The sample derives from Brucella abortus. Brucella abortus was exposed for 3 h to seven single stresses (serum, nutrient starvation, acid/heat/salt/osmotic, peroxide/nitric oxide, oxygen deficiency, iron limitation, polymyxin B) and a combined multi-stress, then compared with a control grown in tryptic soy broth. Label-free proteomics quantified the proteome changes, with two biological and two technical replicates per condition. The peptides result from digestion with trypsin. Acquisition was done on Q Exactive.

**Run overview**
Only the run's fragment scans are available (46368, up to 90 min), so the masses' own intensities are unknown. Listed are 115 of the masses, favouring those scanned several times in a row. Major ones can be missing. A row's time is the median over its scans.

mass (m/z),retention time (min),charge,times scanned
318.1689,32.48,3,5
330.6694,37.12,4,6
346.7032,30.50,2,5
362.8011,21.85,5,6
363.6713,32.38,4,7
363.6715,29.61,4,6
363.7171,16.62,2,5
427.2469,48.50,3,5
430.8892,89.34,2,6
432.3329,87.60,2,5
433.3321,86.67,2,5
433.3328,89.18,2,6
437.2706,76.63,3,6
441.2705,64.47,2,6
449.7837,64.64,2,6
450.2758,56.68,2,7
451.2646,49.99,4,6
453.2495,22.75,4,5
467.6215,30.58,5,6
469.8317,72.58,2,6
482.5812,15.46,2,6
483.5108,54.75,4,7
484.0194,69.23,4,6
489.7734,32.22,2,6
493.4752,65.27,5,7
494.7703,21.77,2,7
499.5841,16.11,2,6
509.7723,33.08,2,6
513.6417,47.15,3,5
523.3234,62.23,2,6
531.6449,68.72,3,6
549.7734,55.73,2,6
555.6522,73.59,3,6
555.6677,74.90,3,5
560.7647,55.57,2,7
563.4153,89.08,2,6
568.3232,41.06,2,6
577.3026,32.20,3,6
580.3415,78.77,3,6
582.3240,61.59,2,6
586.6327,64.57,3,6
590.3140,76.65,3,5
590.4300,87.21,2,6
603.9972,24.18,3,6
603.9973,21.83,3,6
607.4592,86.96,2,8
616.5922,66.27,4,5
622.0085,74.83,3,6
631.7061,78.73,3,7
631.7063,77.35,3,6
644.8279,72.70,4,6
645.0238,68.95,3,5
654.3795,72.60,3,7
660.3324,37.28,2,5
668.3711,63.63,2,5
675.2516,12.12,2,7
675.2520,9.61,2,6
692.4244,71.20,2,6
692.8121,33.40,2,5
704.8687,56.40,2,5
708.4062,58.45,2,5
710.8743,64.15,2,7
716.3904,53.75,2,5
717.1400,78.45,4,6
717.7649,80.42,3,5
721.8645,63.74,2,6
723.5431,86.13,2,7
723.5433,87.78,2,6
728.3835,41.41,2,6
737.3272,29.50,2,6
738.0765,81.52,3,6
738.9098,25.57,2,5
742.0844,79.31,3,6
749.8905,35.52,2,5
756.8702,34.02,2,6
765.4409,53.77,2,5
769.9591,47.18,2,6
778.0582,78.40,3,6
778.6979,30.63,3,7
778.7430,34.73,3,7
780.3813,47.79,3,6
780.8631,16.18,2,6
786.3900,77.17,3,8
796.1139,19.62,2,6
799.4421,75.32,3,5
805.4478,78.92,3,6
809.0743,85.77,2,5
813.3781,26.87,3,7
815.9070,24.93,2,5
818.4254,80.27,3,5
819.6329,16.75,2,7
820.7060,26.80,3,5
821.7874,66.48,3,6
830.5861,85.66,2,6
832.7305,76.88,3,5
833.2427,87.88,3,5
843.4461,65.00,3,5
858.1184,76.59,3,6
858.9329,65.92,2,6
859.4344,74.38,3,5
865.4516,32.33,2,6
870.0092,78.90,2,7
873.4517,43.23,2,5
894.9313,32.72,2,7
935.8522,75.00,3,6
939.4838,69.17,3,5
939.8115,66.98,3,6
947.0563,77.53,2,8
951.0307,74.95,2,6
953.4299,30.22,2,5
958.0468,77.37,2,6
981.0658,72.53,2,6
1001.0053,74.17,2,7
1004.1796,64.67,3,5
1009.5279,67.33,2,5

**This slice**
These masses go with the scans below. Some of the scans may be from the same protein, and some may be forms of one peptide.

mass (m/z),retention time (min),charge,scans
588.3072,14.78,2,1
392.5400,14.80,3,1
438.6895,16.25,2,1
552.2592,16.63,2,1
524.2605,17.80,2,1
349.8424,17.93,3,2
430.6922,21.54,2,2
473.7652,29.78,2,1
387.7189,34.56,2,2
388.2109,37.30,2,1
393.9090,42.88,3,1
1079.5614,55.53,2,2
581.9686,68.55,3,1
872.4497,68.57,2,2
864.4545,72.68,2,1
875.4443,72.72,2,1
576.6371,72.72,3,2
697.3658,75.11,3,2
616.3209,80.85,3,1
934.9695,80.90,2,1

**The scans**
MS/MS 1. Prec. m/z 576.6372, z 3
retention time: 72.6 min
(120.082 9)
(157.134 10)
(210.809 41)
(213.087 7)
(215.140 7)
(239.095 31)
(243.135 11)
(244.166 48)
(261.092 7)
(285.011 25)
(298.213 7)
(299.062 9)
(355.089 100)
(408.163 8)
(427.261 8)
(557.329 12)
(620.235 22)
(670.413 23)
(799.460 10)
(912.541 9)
Fragment ions:
244.166: y2
557.329: y5
670.413: y6
799.460: y7
912.541: y8
261.092: b2
408.163: b3
620.235: b5
298.213: IAI internal
120.082: immonium F
Best candidate: MEFPDPVIEIAIEPK
Conf.: 99%

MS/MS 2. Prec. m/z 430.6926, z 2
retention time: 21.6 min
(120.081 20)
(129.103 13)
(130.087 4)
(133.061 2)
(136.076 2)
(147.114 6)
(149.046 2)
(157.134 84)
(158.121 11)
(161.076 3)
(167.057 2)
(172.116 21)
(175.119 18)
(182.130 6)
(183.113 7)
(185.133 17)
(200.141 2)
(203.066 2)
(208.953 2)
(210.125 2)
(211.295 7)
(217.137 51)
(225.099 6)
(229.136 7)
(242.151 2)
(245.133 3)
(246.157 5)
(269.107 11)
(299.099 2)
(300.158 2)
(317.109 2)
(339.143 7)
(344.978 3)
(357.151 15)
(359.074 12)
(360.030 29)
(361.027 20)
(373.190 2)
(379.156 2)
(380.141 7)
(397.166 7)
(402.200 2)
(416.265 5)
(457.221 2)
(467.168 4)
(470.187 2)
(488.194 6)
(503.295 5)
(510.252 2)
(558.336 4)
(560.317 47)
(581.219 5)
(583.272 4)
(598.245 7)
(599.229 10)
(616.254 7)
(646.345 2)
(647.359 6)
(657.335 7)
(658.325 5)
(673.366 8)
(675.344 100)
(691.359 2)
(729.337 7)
Fragment ions:
133.061: y1
357.151: y3
488.194: y4
616.254: y5
729.337: y6
245.133: b2
373.190: b3
203.066: y2-NH3
339.143: y3-H2O
470.187: y4-H2O
598.245: y5-H2O
599.229: y5-NH3
217.137: a2
Best candidate: MLQMHSN
Conf.: 70%

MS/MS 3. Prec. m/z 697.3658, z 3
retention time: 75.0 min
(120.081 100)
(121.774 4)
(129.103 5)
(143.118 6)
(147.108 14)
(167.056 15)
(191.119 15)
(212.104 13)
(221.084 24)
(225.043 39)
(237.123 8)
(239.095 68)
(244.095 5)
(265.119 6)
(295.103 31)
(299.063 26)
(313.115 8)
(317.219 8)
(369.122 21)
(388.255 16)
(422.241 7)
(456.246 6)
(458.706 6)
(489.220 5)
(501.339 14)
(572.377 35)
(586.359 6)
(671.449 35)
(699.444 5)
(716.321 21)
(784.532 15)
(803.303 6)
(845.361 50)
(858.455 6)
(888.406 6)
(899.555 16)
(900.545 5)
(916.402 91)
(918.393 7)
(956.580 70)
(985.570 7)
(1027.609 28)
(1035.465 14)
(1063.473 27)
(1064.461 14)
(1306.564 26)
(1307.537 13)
Fragment ions:
317.219: y3
388.255: y4
501.339: y5
572.377: y6
671.449: y7
784.532: y8
899.555: y9
956.580: y10
1027.609: y11
716.321: b6
845.361: b7
916.402: b8
458.706: b8++
1063.473: b9
1306.564: b12
129.103: y1-H2O
888.406: a8
244.095: AGD internal
120.081: immonium F
Best candidate: SREDIDEAFAGDIVALAGLK
Conf.: 99%

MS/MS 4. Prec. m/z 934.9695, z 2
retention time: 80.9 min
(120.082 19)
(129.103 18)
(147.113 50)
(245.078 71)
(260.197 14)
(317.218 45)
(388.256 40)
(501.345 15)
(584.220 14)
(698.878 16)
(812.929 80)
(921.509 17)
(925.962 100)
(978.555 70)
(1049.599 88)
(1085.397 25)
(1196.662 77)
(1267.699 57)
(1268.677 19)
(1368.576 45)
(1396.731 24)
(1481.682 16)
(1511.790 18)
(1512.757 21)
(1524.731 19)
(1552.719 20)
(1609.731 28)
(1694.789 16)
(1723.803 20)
Compared with scan 3, the neutral mass is about 221.15 Da lighter. Shared peaks include that scan's y3, y4 and y5. Moved by the same mass: scan 3's b12 to 1085.397 (b10 here).
Fragment ions:
147.113: y1
260.197: y2
317.218: y3
388.256: y4
501.345: y5
978.555: y10
1049.599: y11
1196.662: y12
1267.699: y13
1396.731: y14
698.878: y14++
1511.790: y15
812.929: y16++
245.078: b2
1085.397: b10
1368.576: b13
1481.682: b14
1552.719: b15
1609.731: b16
129.103: y1-H2O
584.220: b5-H2O
925.962: precursor-H2O++
120.082: immonium F
Best candidate: EDIDEAFAGDIVALAGLK with a sodium ion in place of a proton (+21.982 Da) (unlocalised)
Conf.: 90%

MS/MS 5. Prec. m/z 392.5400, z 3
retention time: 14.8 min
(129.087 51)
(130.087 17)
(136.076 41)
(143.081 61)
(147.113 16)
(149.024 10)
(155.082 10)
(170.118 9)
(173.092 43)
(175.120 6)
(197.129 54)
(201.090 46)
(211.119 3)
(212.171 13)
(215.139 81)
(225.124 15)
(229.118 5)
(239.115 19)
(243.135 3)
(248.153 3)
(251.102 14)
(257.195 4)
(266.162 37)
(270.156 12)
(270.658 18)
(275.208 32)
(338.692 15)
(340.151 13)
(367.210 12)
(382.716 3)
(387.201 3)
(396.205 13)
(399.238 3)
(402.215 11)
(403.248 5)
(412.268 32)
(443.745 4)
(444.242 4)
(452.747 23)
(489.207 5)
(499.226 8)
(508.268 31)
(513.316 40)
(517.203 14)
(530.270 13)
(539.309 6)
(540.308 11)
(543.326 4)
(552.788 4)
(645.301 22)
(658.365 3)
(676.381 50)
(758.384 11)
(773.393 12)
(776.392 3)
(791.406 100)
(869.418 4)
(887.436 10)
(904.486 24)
Fragment ions:
147.113: y1
275.208: y2
412.268: y3
513.316: y4
676.381: y5
338.692: y5++
791.406: y6
396.205: y6++
904.486: y7
452.747: y7++
552.788: y9++
143.081: b2
130.087: y1-NH3
257.195: y2-H2O
248.153: y4-H2O++
658.365: y5-H2O
773.393: y6-H2O
387.201: y6-H2O++
443.745: y7-H2O++
508.268: y8-H2O++
211.119: TH-CO internal
215.139: EI-CO internal
225.124: EI-H2O internal
229.118: ID internal
239.115: TH internal
243.135: EI internal
266.162: HK internal
367.210: THK internal
517.203: DYTH internal
530.270: YTHK internal
136.076: immonium Y
444.242: y7-H2O++ M+1
Best candidate: AAEIDYTHKK
Conf.: 99%

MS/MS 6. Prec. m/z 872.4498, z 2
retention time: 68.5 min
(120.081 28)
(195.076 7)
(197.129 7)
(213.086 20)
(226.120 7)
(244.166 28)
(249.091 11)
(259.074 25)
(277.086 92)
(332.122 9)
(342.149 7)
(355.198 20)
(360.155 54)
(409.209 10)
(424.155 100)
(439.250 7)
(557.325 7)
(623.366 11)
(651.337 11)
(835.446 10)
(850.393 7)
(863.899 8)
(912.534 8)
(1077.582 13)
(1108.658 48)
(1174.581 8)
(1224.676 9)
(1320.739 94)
Relative to scan 1, this peptide measures about 16.00 Da heavier. Shared peaks include scan 1's y2, y5 and y8. Moved by the same mass: that scan's b2 to 277.086, b3 to 424.155.
Fragment ions:
244.166: y2
557.325: y5
912.534: y8
1108.658: y10
1320.739: y12
277.086: b2
424.155: b3
355.198: y3-H2O
213.086: b2-CH4SO
259.074: b2-H2O
360.155: b3-CH4SO
249.091: a2
197.129: PV internal
409.209: PDPV internal
651.337: PDPVIE internal
120.081: immonium F
Best candidate: M(ox)EFPDPVIEIAIEPK
Conf.: 90%

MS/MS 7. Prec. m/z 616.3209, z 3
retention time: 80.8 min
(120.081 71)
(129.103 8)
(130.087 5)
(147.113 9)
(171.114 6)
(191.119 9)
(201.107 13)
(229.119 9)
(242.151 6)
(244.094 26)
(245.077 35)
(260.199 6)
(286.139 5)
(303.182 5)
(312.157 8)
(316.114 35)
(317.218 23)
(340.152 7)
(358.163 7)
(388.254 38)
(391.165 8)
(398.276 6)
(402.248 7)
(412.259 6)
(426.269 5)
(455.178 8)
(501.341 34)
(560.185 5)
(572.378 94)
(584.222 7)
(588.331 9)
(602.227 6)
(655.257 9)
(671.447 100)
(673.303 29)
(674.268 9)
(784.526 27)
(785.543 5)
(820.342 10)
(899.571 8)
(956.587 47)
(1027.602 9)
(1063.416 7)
Against scan 4, the neutral mass is about 21.98 Da lighter. Recurring here: scan 4's b2, y1, y2, y3, y4 and y5. Moved by the same mass: scan 4's b10 to 1063.416, y10 to 956.587, y11 to 1027.602.
Fragment ions:
147.113: y1
260.199: y2
317.218: y3
388.254: y4
501.341: y5
572.378: y6
671.447: y7
784.526: y8
899.571: y9
956.587: y10
1027.602: y11
245.077: b2
358.163: b3
602.227: b5
820.342: b7
1063.416: b10
129.103: y1-H2O
130.087: y1-NH3
340.152: b3-H2O
455.178: b4-H2O
584.222: b5-H2O
655.257: b6-H2O
171.114: VA internal
229.119: DI internal
242.151: LAG internal
244.094: AGD internal
286.139: GDI internal
316.114: DEA internal
391.165: FAGD internal
120.081: immonium F
Best candidate: EDIDEAFAGDIVALAGLK
Conf.: 99%

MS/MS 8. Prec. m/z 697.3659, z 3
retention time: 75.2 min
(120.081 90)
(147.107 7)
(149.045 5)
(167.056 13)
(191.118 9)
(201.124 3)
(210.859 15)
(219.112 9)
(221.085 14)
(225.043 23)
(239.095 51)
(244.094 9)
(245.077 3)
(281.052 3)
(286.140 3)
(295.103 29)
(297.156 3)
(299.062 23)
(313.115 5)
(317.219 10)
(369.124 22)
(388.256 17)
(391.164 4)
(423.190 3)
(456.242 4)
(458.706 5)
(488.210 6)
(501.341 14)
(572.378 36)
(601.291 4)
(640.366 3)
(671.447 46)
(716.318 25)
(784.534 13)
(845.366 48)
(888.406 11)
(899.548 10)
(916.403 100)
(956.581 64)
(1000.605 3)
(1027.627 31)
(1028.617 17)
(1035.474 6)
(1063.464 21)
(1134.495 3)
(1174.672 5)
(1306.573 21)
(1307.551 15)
Same precursor as scan 3 and at about the same time. Shared peaks include scan 3's y4, y5, y6, y7, y8, y9, y10 and y11.
Fragment ions:
317.219: y3
388.256: y4
501.341: y5
572.378: y6
671.447: y7
784.534: y8
899.548: y9
956.581: y10
1027.627: y11
1174.672: y12
488.210: b4
601.291: b5
716.318: b6
845.366: b7
423.190: b7++
916.403: b8
458.706: b8++
1063.464: b9
1134.495: b10
1306.573: b12
888.406: a8
1035.474: a9
191.118: AF-CO internal
219.112: AF internal
244.094: AGD internal
245.077: ED internal
286.140: GDI internal
391.164: FAGD internal
120.081: immonium F
Best candidate: SREDIDEAFAGDIVALAGLK
Conf.: 99%

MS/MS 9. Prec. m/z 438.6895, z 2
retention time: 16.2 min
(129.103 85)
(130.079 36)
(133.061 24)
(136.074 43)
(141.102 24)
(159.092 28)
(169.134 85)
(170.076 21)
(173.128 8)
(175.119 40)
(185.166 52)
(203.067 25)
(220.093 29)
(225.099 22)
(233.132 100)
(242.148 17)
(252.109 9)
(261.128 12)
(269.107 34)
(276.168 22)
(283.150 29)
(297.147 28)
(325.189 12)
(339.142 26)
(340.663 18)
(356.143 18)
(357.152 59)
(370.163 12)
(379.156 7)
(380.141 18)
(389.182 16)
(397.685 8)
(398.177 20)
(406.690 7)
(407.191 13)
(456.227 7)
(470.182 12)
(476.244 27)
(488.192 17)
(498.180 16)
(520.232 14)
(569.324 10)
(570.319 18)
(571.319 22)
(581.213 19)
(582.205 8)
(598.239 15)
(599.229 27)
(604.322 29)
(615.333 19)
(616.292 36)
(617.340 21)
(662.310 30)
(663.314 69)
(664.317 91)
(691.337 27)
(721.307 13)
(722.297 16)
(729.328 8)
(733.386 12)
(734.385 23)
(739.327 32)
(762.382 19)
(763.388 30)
Fragment ions:
133.061: y1
220.093: y2
357.152: y3
488.192: y4
729.328: y6
261.128: b2
389.182: b3
520.232: b4
203.067: y2-NH3
339.142: y3-H2O
470.182: y4-H2O
598.239: y5-H2O
599.229: y5-NH3
325.189: b3-CH4SO
456.227: b4-CH4SO
233.132: a2
406.690: precursor-CH4SO++
Best candidate: M(ox)LQMHSN
Conf.: 99%

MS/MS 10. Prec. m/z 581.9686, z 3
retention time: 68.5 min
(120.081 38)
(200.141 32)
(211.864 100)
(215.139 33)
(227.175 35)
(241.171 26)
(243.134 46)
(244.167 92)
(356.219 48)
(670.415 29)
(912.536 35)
Relative to scan 1, this peptide measures about 15.99 Da heavier. Shared peaks include that scan's y2, y6 and y8.
Fragment ions:
244.167: y2
670.415: y6
912.536: y8
356.219: IEI internal
120.081: immonium F
Best candidate: M(ox)EFPDPVIEIAIEPK
Conf.: 60%

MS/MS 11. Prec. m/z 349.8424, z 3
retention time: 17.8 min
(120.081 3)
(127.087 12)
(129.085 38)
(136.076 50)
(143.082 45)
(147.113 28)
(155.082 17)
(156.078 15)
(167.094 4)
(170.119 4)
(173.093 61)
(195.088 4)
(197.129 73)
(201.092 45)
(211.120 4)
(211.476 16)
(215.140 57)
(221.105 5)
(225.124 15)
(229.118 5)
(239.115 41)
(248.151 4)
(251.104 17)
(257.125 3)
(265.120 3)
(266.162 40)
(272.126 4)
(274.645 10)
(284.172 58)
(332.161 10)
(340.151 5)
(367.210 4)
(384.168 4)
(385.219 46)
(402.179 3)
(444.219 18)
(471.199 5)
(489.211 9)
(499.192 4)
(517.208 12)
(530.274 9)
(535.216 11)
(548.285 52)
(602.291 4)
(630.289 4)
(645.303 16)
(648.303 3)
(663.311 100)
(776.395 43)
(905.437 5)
Compared with scan 5, the neutral mass is about 128.09 Da lighter. The peaks in common include scan 5's b2 and y1. Moved by the same mass, divided by the ion's charge: scan 5's y3 to 284.172 (y2 here), y4 to 385.219 (y3 here), y5 to 548.285 (y4 here), y5++ to 274.645 (y4++ here), y6++ to 332.161 (y5++ here).
Fragment ions:
147.113: y1
284.172: y2
385.219: y3
548.285: y4
274.645: y4++
332.161: y5++
776.395: y6
905.437: y7
143.082: b2
272.126: b3
266.162: y2-H2O
367.210: y3-H2O
530.274: y4-H2O
645.303: y5-H2O
444.219: y7-H2O++
211.120: TH-CO internal
221.105: TH-H2O internal
229.118: ID internal
239.115: TH internal
265.120: YT internal
384.168: YTH-H2O internal
402.179: YTH internal
517.208: DYTH internal
136.076: immonium Y
Best candidate: AAEIDYTHK
Conf.: 99%

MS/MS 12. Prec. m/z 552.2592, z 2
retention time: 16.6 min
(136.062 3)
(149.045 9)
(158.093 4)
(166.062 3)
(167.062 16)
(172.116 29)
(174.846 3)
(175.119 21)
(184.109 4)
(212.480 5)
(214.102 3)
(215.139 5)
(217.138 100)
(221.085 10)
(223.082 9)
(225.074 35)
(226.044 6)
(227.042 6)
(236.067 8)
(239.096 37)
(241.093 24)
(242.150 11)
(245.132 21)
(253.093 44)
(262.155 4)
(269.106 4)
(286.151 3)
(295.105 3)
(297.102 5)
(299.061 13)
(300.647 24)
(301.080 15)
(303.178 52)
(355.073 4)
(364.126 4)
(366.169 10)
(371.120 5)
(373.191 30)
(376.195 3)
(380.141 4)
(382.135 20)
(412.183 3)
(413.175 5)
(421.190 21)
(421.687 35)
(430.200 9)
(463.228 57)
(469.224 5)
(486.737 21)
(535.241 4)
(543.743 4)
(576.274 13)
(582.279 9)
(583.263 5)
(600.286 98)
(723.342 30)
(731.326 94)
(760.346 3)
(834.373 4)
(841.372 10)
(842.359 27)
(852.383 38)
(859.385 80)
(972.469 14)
Fragment ions:
175.119: y1
262.155: y2
376.195: y3
463.228: y4
600.286: y5
300.647: y5++
731.326: y6
366.169: y6++
859.385: y7
430.200: y7++
972.469: y8
486.737: y8++
245.132: b2
373.191: b3
842.359: b7
421.687: b7++
158.093: y1-NH3
582.279: y5-H2O
583.263: y5-NH3
841.372: y7-H2O
421.190: y7-H2O++
413.175: b7-NH3++
217.138: a2
543.743: precursor-NH3++
242.150: LQ internal
269.106: MH internal
Best candidate: MLQMHSNSR
Conf.: 99%

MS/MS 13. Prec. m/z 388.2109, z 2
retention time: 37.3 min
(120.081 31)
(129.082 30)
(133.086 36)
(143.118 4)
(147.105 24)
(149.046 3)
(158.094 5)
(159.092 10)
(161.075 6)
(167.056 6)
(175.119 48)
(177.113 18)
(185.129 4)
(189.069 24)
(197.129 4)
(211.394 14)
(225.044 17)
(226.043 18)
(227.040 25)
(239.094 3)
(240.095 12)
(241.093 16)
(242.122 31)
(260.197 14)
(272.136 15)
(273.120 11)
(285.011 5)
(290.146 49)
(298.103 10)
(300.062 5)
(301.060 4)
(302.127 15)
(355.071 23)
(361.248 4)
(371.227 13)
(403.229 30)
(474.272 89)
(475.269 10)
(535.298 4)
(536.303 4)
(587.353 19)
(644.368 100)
Fragment ions:
175.119: y1
290.146: y2
403.229: y3
474.272: y4
587.353: y5
644.368: y6
189.069: b2
158.094: y1-NH3
272.136: y2-H2O
273.120: y2-NH3
161.075: a2
185.129: IA internal
Best candidate: MGIALN(deam)R
Conf.: 99%

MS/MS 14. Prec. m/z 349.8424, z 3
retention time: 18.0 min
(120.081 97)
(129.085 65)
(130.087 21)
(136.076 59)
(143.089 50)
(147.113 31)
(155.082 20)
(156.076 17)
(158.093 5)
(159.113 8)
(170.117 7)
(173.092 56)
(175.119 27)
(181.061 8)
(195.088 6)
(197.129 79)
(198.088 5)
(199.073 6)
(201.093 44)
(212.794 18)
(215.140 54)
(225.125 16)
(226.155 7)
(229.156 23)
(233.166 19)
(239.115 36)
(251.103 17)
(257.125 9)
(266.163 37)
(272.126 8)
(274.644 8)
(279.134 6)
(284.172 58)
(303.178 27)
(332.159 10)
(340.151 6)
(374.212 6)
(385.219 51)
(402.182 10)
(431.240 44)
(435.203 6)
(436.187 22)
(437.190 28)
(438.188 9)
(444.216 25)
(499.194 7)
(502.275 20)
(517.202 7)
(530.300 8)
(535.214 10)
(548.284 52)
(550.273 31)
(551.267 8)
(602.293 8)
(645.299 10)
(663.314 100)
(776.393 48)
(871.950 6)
Same precursor as scan 11 and at about the same time. Recurring here: scan 11's b3, y1, y2, y3, y4, y4++, y5++ and y6.
Fragment ions:
147.113: y1
284.172: y2
385.219: y3
548.284: y4
274.644: y4++
663.314: y5
332.159: y5++
776.393: y6
272.126: b3
130.087: y1-NH3
266.163: y2-H2O
444.216: y7-H2O++
645.299: b6-H2O
517.202: DYTH internal
136.076: immonium Y
Best candidate: AAEIDYTHK
Conf.: 99%

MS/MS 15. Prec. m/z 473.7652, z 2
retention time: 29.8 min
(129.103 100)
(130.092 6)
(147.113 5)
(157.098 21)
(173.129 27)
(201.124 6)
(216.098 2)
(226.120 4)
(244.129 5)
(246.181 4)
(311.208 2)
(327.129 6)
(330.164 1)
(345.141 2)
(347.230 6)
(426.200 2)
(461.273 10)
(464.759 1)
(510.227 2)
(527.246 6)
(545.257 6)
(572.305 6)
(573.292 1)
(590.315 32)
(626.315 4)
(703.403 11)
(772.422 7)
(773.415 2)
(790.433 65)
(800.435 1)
Fragment ions:
147.113: y1
246.181: y2
347.230: y3
461.273: y4
590.315: y5
703.403: y6
790.433: y7
157.098: b2
244.129: b3
572.305: y5-H2O
573.292: y5-NH3
772.422: y7-H2O
226.120: b3-H2O
129.103: a2
464.759: precursor-H2O++
173.129: SL-CO internal
201.124: SL internal
216.098: NT internal
327.129: ENT-H2O internal
330.164: SLE internal
345.141: ENT internal
Best candidate: GVSLENTVK
Conf.: 99%

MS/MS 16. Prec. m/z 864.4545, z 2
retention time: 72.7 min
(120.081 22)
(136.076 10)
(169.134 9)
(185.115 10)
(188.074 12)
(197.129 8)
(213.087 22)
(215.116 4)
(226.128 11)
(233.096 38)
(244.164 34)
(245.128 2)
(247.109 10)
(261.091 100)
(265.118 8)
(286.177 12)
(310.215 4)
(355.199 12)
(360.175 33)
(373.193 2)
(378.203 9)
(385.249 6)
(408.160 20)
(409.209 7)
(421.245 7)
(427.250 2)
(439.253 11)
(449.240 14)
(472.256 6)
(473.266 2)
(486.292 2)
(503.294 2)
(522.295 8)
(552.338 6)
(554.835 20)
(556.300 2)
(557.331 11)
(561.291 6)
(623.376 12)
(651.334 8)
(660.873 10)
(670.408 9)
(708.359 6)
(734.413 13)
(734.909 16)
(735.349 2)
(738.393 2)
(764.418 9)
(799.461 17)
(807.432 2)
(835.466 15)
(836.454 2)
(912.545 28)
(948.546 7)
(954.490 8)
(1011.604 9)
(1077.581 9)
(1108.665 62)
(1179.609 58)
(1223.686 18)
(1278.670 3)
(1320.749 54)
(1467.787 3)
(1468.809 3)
The same neutral mass as scan 1, at another charge and at about the same time. Shared peaks include that scan's b2, b3, y2, y5, y6, y7 and y8.
Fragment ions:
244.164: y2
486.292: y4
557.331: y5
670.408: y6
799.461: y7
912.545: y8
1011.604: y9
1108.665: y10
554.835: y10++
1223.686: y11
1320.749: y12
660.873: y12++
1467.787: y13
734.413: y13++
261.091: b2
408.160: b3
355.199: y3-H2O
233.096: a2
169.134: PV-CO internal
197.129: PV internal
213.087: PD internal
245.128: FP internal
310.215: PVI internal
409.209: PDPV internal
439.253: PVIE internal
522.295: PDPVI internal
552.338: PVIEI internal
623.376: PVIEIA internal
651.334: PDPVIE internal
120.081: immonium F
734.909: y13++ M+1
Best candidate: MEFPDPVIEIAIEPK
Conf.: 99%

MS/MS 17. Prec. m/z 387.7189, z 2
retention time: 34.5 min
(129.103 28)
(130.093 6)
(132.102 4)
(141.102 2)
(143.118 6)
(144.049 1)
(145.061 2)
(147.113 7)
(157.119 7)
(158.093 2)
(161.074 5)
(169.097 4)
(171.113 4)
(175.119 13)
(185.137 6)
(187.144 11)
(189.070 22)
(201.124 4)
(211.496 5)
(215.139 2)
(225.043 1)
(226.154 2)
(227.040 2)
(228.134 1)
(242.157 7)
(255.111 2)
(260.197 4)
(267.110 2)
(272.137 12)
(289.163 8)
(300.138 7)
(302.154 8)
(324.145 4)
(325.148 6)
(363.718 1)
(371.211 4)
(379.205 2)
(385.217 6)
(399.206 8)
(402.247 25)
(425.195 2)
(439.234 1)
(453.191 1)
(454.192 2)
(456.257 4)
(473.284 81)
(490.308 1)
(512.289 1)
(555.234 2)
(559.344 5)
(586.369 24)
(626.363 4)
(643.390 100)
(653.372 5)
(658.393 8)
Compared with scan 13, the neutral mass is about 0.98 Da lighter. Recurring here: scan 13's b2 and y1. Moved by the same mass: scan 13's y2 to 289.163, y3 to 402.247, y4 to 473.284, y5 to 586.369, y6 to 643.390.
Fragment ions:
175.119: y1
289.163: y2
402.247: y3
473.284: y4
586.369: y5
643.390: y6
189.070: b2
302.154: b3
158.093: y1-NH3
272.137: y2-NH3
385.217: y3-NH3
456.257: y4-NH3
626.363: y6-NH3
161.074: a2
379.205: precursor-NH3++
143.118: GI-CO internal
171.113: GI internal
228.134: LN internal
Best candidate: MGIALNR
Conf.: 99%

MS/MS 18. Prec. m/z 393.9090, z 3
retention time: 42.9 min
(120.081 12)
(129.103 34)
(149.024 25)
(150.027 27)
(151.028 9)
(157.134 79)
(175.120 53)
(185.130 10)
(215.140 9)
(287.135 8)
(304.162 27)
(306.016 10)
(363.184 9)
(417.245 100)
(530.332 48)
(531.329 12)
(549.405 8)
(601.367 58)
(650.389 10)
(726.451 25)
Fragment ions:
175.120: y1
304.162: y2
417.245: y3
530.332: y4
726.451: y6
650.389: b6
287.135: y2-NH3
Best candidate: DPLKPVILER
Conf.: 99%

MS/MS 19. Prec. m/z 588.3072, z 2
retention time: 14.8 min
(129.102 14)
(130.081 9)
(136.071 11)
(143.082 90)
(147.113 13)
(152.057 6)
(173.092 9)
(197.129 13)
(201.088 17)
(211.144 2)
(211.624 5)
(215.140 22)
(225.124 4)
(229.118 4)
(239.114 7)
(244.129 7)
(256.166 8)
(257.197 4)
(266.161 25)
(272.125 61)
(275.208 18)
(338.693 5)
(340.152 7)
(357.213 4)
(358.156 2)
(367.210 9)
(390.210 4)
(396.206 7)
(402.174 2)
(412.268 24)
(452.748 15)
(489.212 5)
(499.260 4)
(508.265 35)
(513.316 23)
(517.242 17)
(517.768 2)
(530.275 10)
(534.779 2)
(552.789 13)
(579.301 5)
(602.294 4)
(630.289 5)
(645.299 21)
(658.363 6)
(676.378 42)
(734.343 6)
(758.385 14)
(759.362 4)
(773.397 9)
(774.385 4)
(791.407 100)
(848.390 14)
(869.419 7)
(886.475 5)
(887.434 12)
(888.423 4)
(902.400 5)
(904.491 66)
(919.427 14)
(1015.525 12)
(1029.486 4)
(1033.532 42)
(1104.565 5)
Same neutral mass as scan 5, in a different charge state and at about the same time. Recurring here: that scan's y4, y5, y5++, y6, y6++, y7, y7++ and y9++.
Fragment ions:
147.113: y1
275.208: y2
412.268: y3
513.316: y4
676.378: y5
338.693: y5++
791.407: y6
396.206: y6++
904.491: y7
452.748: y7++
1033.532: y8
1104.565: y9
552.789: y9++
143.082: b2
272.125: b3
129.102: y1-H2O
257.197: y2-H2O
658.363: y5-H2O
773.397: y6-H2O
774.385: y6-NH3
886.475: y7-H2O
1015.525: y8-H2O
508.265: y8-H2O++
244.129: a3
579.301: precursor-H2O++
173.092: AE-CO internal
201.088: AE internal
229.118: ID internal
239.114: TH internal
266.161: HK internal
367.210: THK internal
530.275: YTHK internal
Best candidate: AAEIDYTHKK
Conf.: 99%

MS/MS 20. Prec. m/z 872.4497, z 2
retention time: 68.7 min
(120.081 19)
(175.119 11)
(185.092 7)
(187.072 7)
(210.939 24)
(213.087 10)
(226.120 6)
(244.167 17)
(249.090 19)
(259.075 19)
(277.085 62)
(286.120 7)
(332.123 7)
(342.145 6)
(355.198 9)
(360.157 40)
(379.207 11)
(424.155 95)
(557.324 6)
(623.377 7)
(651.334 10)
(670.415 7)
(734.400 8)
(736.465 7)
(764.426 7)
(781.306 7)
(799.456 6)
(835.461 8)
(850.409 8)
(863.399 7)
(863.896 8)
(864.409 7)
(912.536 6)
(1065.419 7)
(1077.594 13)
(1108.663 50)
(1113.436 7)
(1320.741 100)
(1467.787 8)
Same precursor as scan 6 and at about the same time. Shared peaks include that scan's b2, b3, y2, y5, y8, y10 and y12.
Fragment ions:
244.167: y2
557.324: y5
670.415: y6
799.456: y7
912.536: y8
1108.663: y10
1320.741: y12
1467.787: y13
734.400: y13++
277.085: b2
424.155: b3
355.198: y3-H2O
213.087: b2-CH4SO
259.075: b2-H2O
360.157: b3-CH4SO
249.090: a2
623.377: PVIEIA internal
651.334: PDPVIE internal
120.081: immonium F
Best candidate: M(ox)EFPDPVIEIAIEPK
Conf.: 99%

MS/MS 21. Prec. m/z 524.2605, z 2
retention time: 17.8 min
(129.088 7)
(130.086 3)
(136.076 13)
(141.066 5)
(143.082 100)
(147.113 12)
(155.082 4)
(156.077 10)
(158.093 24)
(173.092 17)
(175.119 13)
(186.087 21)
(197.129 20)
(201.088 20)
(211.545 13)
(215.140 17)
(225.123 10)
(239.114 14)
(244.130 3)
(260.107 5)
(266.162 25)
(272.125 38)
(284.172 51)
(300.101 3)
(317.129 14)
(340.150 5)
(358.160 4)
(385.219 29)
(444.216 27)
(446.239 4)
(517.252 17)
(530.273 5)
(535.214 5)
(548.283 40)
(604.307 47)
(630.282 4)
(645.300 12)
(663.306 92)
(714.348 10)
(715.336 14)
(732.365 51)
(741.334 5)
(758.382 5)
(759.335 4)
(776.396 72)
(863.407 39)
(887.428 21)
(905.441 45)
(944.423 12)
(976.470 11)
Same neutral mass as scan 11, in a different charge state and at about the same time. Recurring here: that scan's b2, b3, y1, y2, y3, y4, y6 and y7.
Fragment ions:
147.113: y1
284.172: y2
385.219: y3
548.283: y4
776.396: y6
905.441: y7
976.470: y8
143.082: b2
272.125: b3
663.306: b6
130.086: y1-NH3
266.162: y2-H2O
530.273: y4-H2O
758.382: y6-H2O
887.428: y7-H2O
444.216: y7-H2O++
244.130: a3
173.092: AE-CO internal
201.088: AE internal
239.114: TH internal
340.150: EID-H2O internal
358.160: EID internal
136.076: immonium Y
Best candidate: AAEIDYTHK
Conf.: 99%
Apparently also in the isolation window: NAMQSAAAER (2+, m/z 524.75): y1 175.119, b2 186.087, b3 317.129, y4 446.239, y6 604.307, y7 732.365, y8 863.407

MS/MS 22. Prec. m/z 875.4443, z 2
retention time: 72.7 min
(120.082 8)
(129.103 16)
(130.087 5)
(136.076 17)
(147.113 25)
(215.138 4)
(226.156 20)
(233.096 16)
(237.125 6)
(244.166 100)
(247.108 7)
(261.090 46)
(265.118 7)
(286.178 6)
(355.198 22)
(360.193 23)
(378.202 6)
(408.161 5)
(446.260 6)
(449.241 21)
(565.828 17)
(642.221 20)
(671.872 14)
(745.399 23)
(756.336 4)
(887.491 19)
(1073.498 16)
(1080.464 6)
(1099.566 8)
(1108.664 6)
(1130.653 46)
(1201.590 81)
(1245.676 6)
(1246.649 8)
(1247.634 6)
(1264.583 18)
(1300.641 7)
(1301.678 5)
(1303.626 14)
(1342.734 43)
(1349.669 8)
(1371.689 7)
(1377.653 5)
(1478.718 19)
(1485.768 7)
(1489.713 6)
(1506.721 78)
Compared with scan 16, the neutral mass is about 21.98 Da heavier. Shared peaks include that scan's b2, b3, y2 and y10. Moved by the same mass, divided by the ion's charge: that scan's y11 to 1245.676, y12 to 1342.734, y12++ to 671.872, y13++ to 745.399.
Fragment ions:
147.113: y1
244.166: y2
1108.664: y10
1245.676: y11
1342.734: y12
671.872: y12++
745.399: y13++
261.090: b2
408.161: b3
642.221: b5
1080.464: b9
1264.583: b11
1377.653: b12
1506.721: b13
129.103: y1-H2O
130.087: y1-NH3
226.156: y2-H2O
355.198: y3-H2O
233.096: a2
1478.718: a13
120.082: immonium F
Best candidate: MEFPDPVIEIAIEPK with a sodium ion in place of a proton (+21.982 Da) (unlocalised)
Conf.: 90%

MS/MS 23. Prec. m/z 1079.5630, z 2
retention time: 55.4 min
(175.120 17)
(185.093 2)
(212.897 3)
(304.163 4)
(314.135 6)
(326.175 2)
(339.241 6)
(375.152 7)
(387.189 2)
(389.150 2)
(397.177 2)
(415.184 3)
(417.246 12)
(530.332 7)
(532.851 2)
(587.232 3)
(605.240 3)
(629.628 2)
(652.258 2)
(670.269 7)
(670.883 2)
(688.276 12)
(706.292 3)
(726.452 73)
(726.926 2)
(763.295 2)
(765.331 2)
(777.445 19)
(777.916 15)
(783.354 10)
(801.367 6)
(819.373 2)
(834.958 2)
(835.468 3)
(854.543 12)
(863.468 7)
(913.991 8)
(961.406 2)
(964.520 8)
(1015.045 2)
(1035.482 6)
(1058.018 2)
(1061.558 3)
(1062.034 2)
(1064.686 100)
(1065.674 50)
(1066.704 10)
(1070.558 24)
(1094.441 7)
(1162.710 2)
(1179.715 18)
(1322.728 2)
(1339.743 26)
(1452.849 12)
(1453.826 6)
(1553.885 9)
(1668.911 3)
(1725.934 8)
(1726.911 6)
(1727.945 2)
Against scan 18, this peptide measures about 978.41 Da heavier. Recurring here: scan 18's y1, y2, y3, y4 and y6.
Fragment ions:
175.120: y1
304.163: y2
417.246: y3
530.332: y4
726.452: y6
854.543: y7
1064.686: y9
532.851: y9++
1179.715: y10
1339.743: y11
1452.849: y12
726.926: y12++
1553.885: y13
777.445: y13++
1668.911: y14
834.958: y14++
1725.934: y15
863.468: y15++
913.991: y16++
964.520: y17++
1015.045: y18++
605.240: b6
706.292: b7
819.373: b8
1094.441: b10
1322.728: y11-NH3
314.135: b3-H2O
415.184: b4-H2O
587.232: b6-H2O
688.276: b7-H2O
801.367: b8-H2O
961.406: b9-H2O
1070.558: precursor-H2O++
326.175: DPL internal
339.241: PLK internal
375.152: TTGD internal
387.189: GDTL internal
389.150: LC(cam)D internal
Best candidate: ETTTGDTLC(cam)DPLKPVILER
Conf.: 99%

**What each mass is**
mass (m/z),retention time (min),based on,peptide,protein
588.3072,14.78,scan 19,AAEIDYTHKK,fusA
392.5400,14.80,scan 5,AAEIDYTHKK,fusA
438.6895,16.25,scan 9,M(ox)LQMHSN,fusA
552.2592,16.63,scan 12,MLQMHSNSR,fusA
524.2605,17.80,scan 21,AAEIDYTHK,fusA
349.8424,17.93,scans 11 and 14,AAEIDYTHK,fusA
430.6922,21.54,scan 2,MLQMHSN (uncertain),"fusA, if the peptide is right"
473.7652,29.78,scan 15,GVSLENTVK,fusA
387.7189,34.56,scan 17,MGIALNR,fusA
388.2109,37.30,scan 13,MGIALN(deam)R,fusA
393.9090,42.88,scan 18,DPLKPVILER,fusA
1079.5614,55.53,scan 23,ETTTGDTLC(cam)DPLKPVILER,fusA
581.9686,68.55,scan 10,M(ox)EFPDPVIEIAIEPK (uncertain),"fusA, if the peptide is right"
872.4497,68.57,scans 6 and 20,M(ox)EFPDPVIEIAIEPK,fusA
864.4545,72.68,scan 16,MEFPDPVIEIAIEPK,fusA
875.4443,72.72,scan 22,MEFPDPVIEIAIEPK with a sodium ion in place of a proton (+21.982 Da); the site is not settled,fusA
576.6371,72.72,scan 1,MEFPDPVIEIAIEPK,fusA
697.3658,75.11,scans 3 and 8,SREDIDEAFAGDIVALAGLK,fusA
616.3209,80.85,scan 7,EDIDEAFAGDIVALAGLK,fusA
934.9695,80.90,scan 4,EDIDEAFAGDIVALAGLK with a sodium ion in place of a proton (+21.982 Da); the site is not settled,fusA

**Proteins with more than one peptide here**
- Scans 1, 3, 4, 5, 6, 7, 8, 9, 11, 12, 13, 14, 15, 16, 17, 18, 19, 20, 21, 22 and 23: 11 peptides of Elongation factor G (fusA, Q57CQ5). These scans cover residues 342-350, 359-419, 427-433 and 493-502 of its 694 residues. Scans 2 and 10 may belong here too.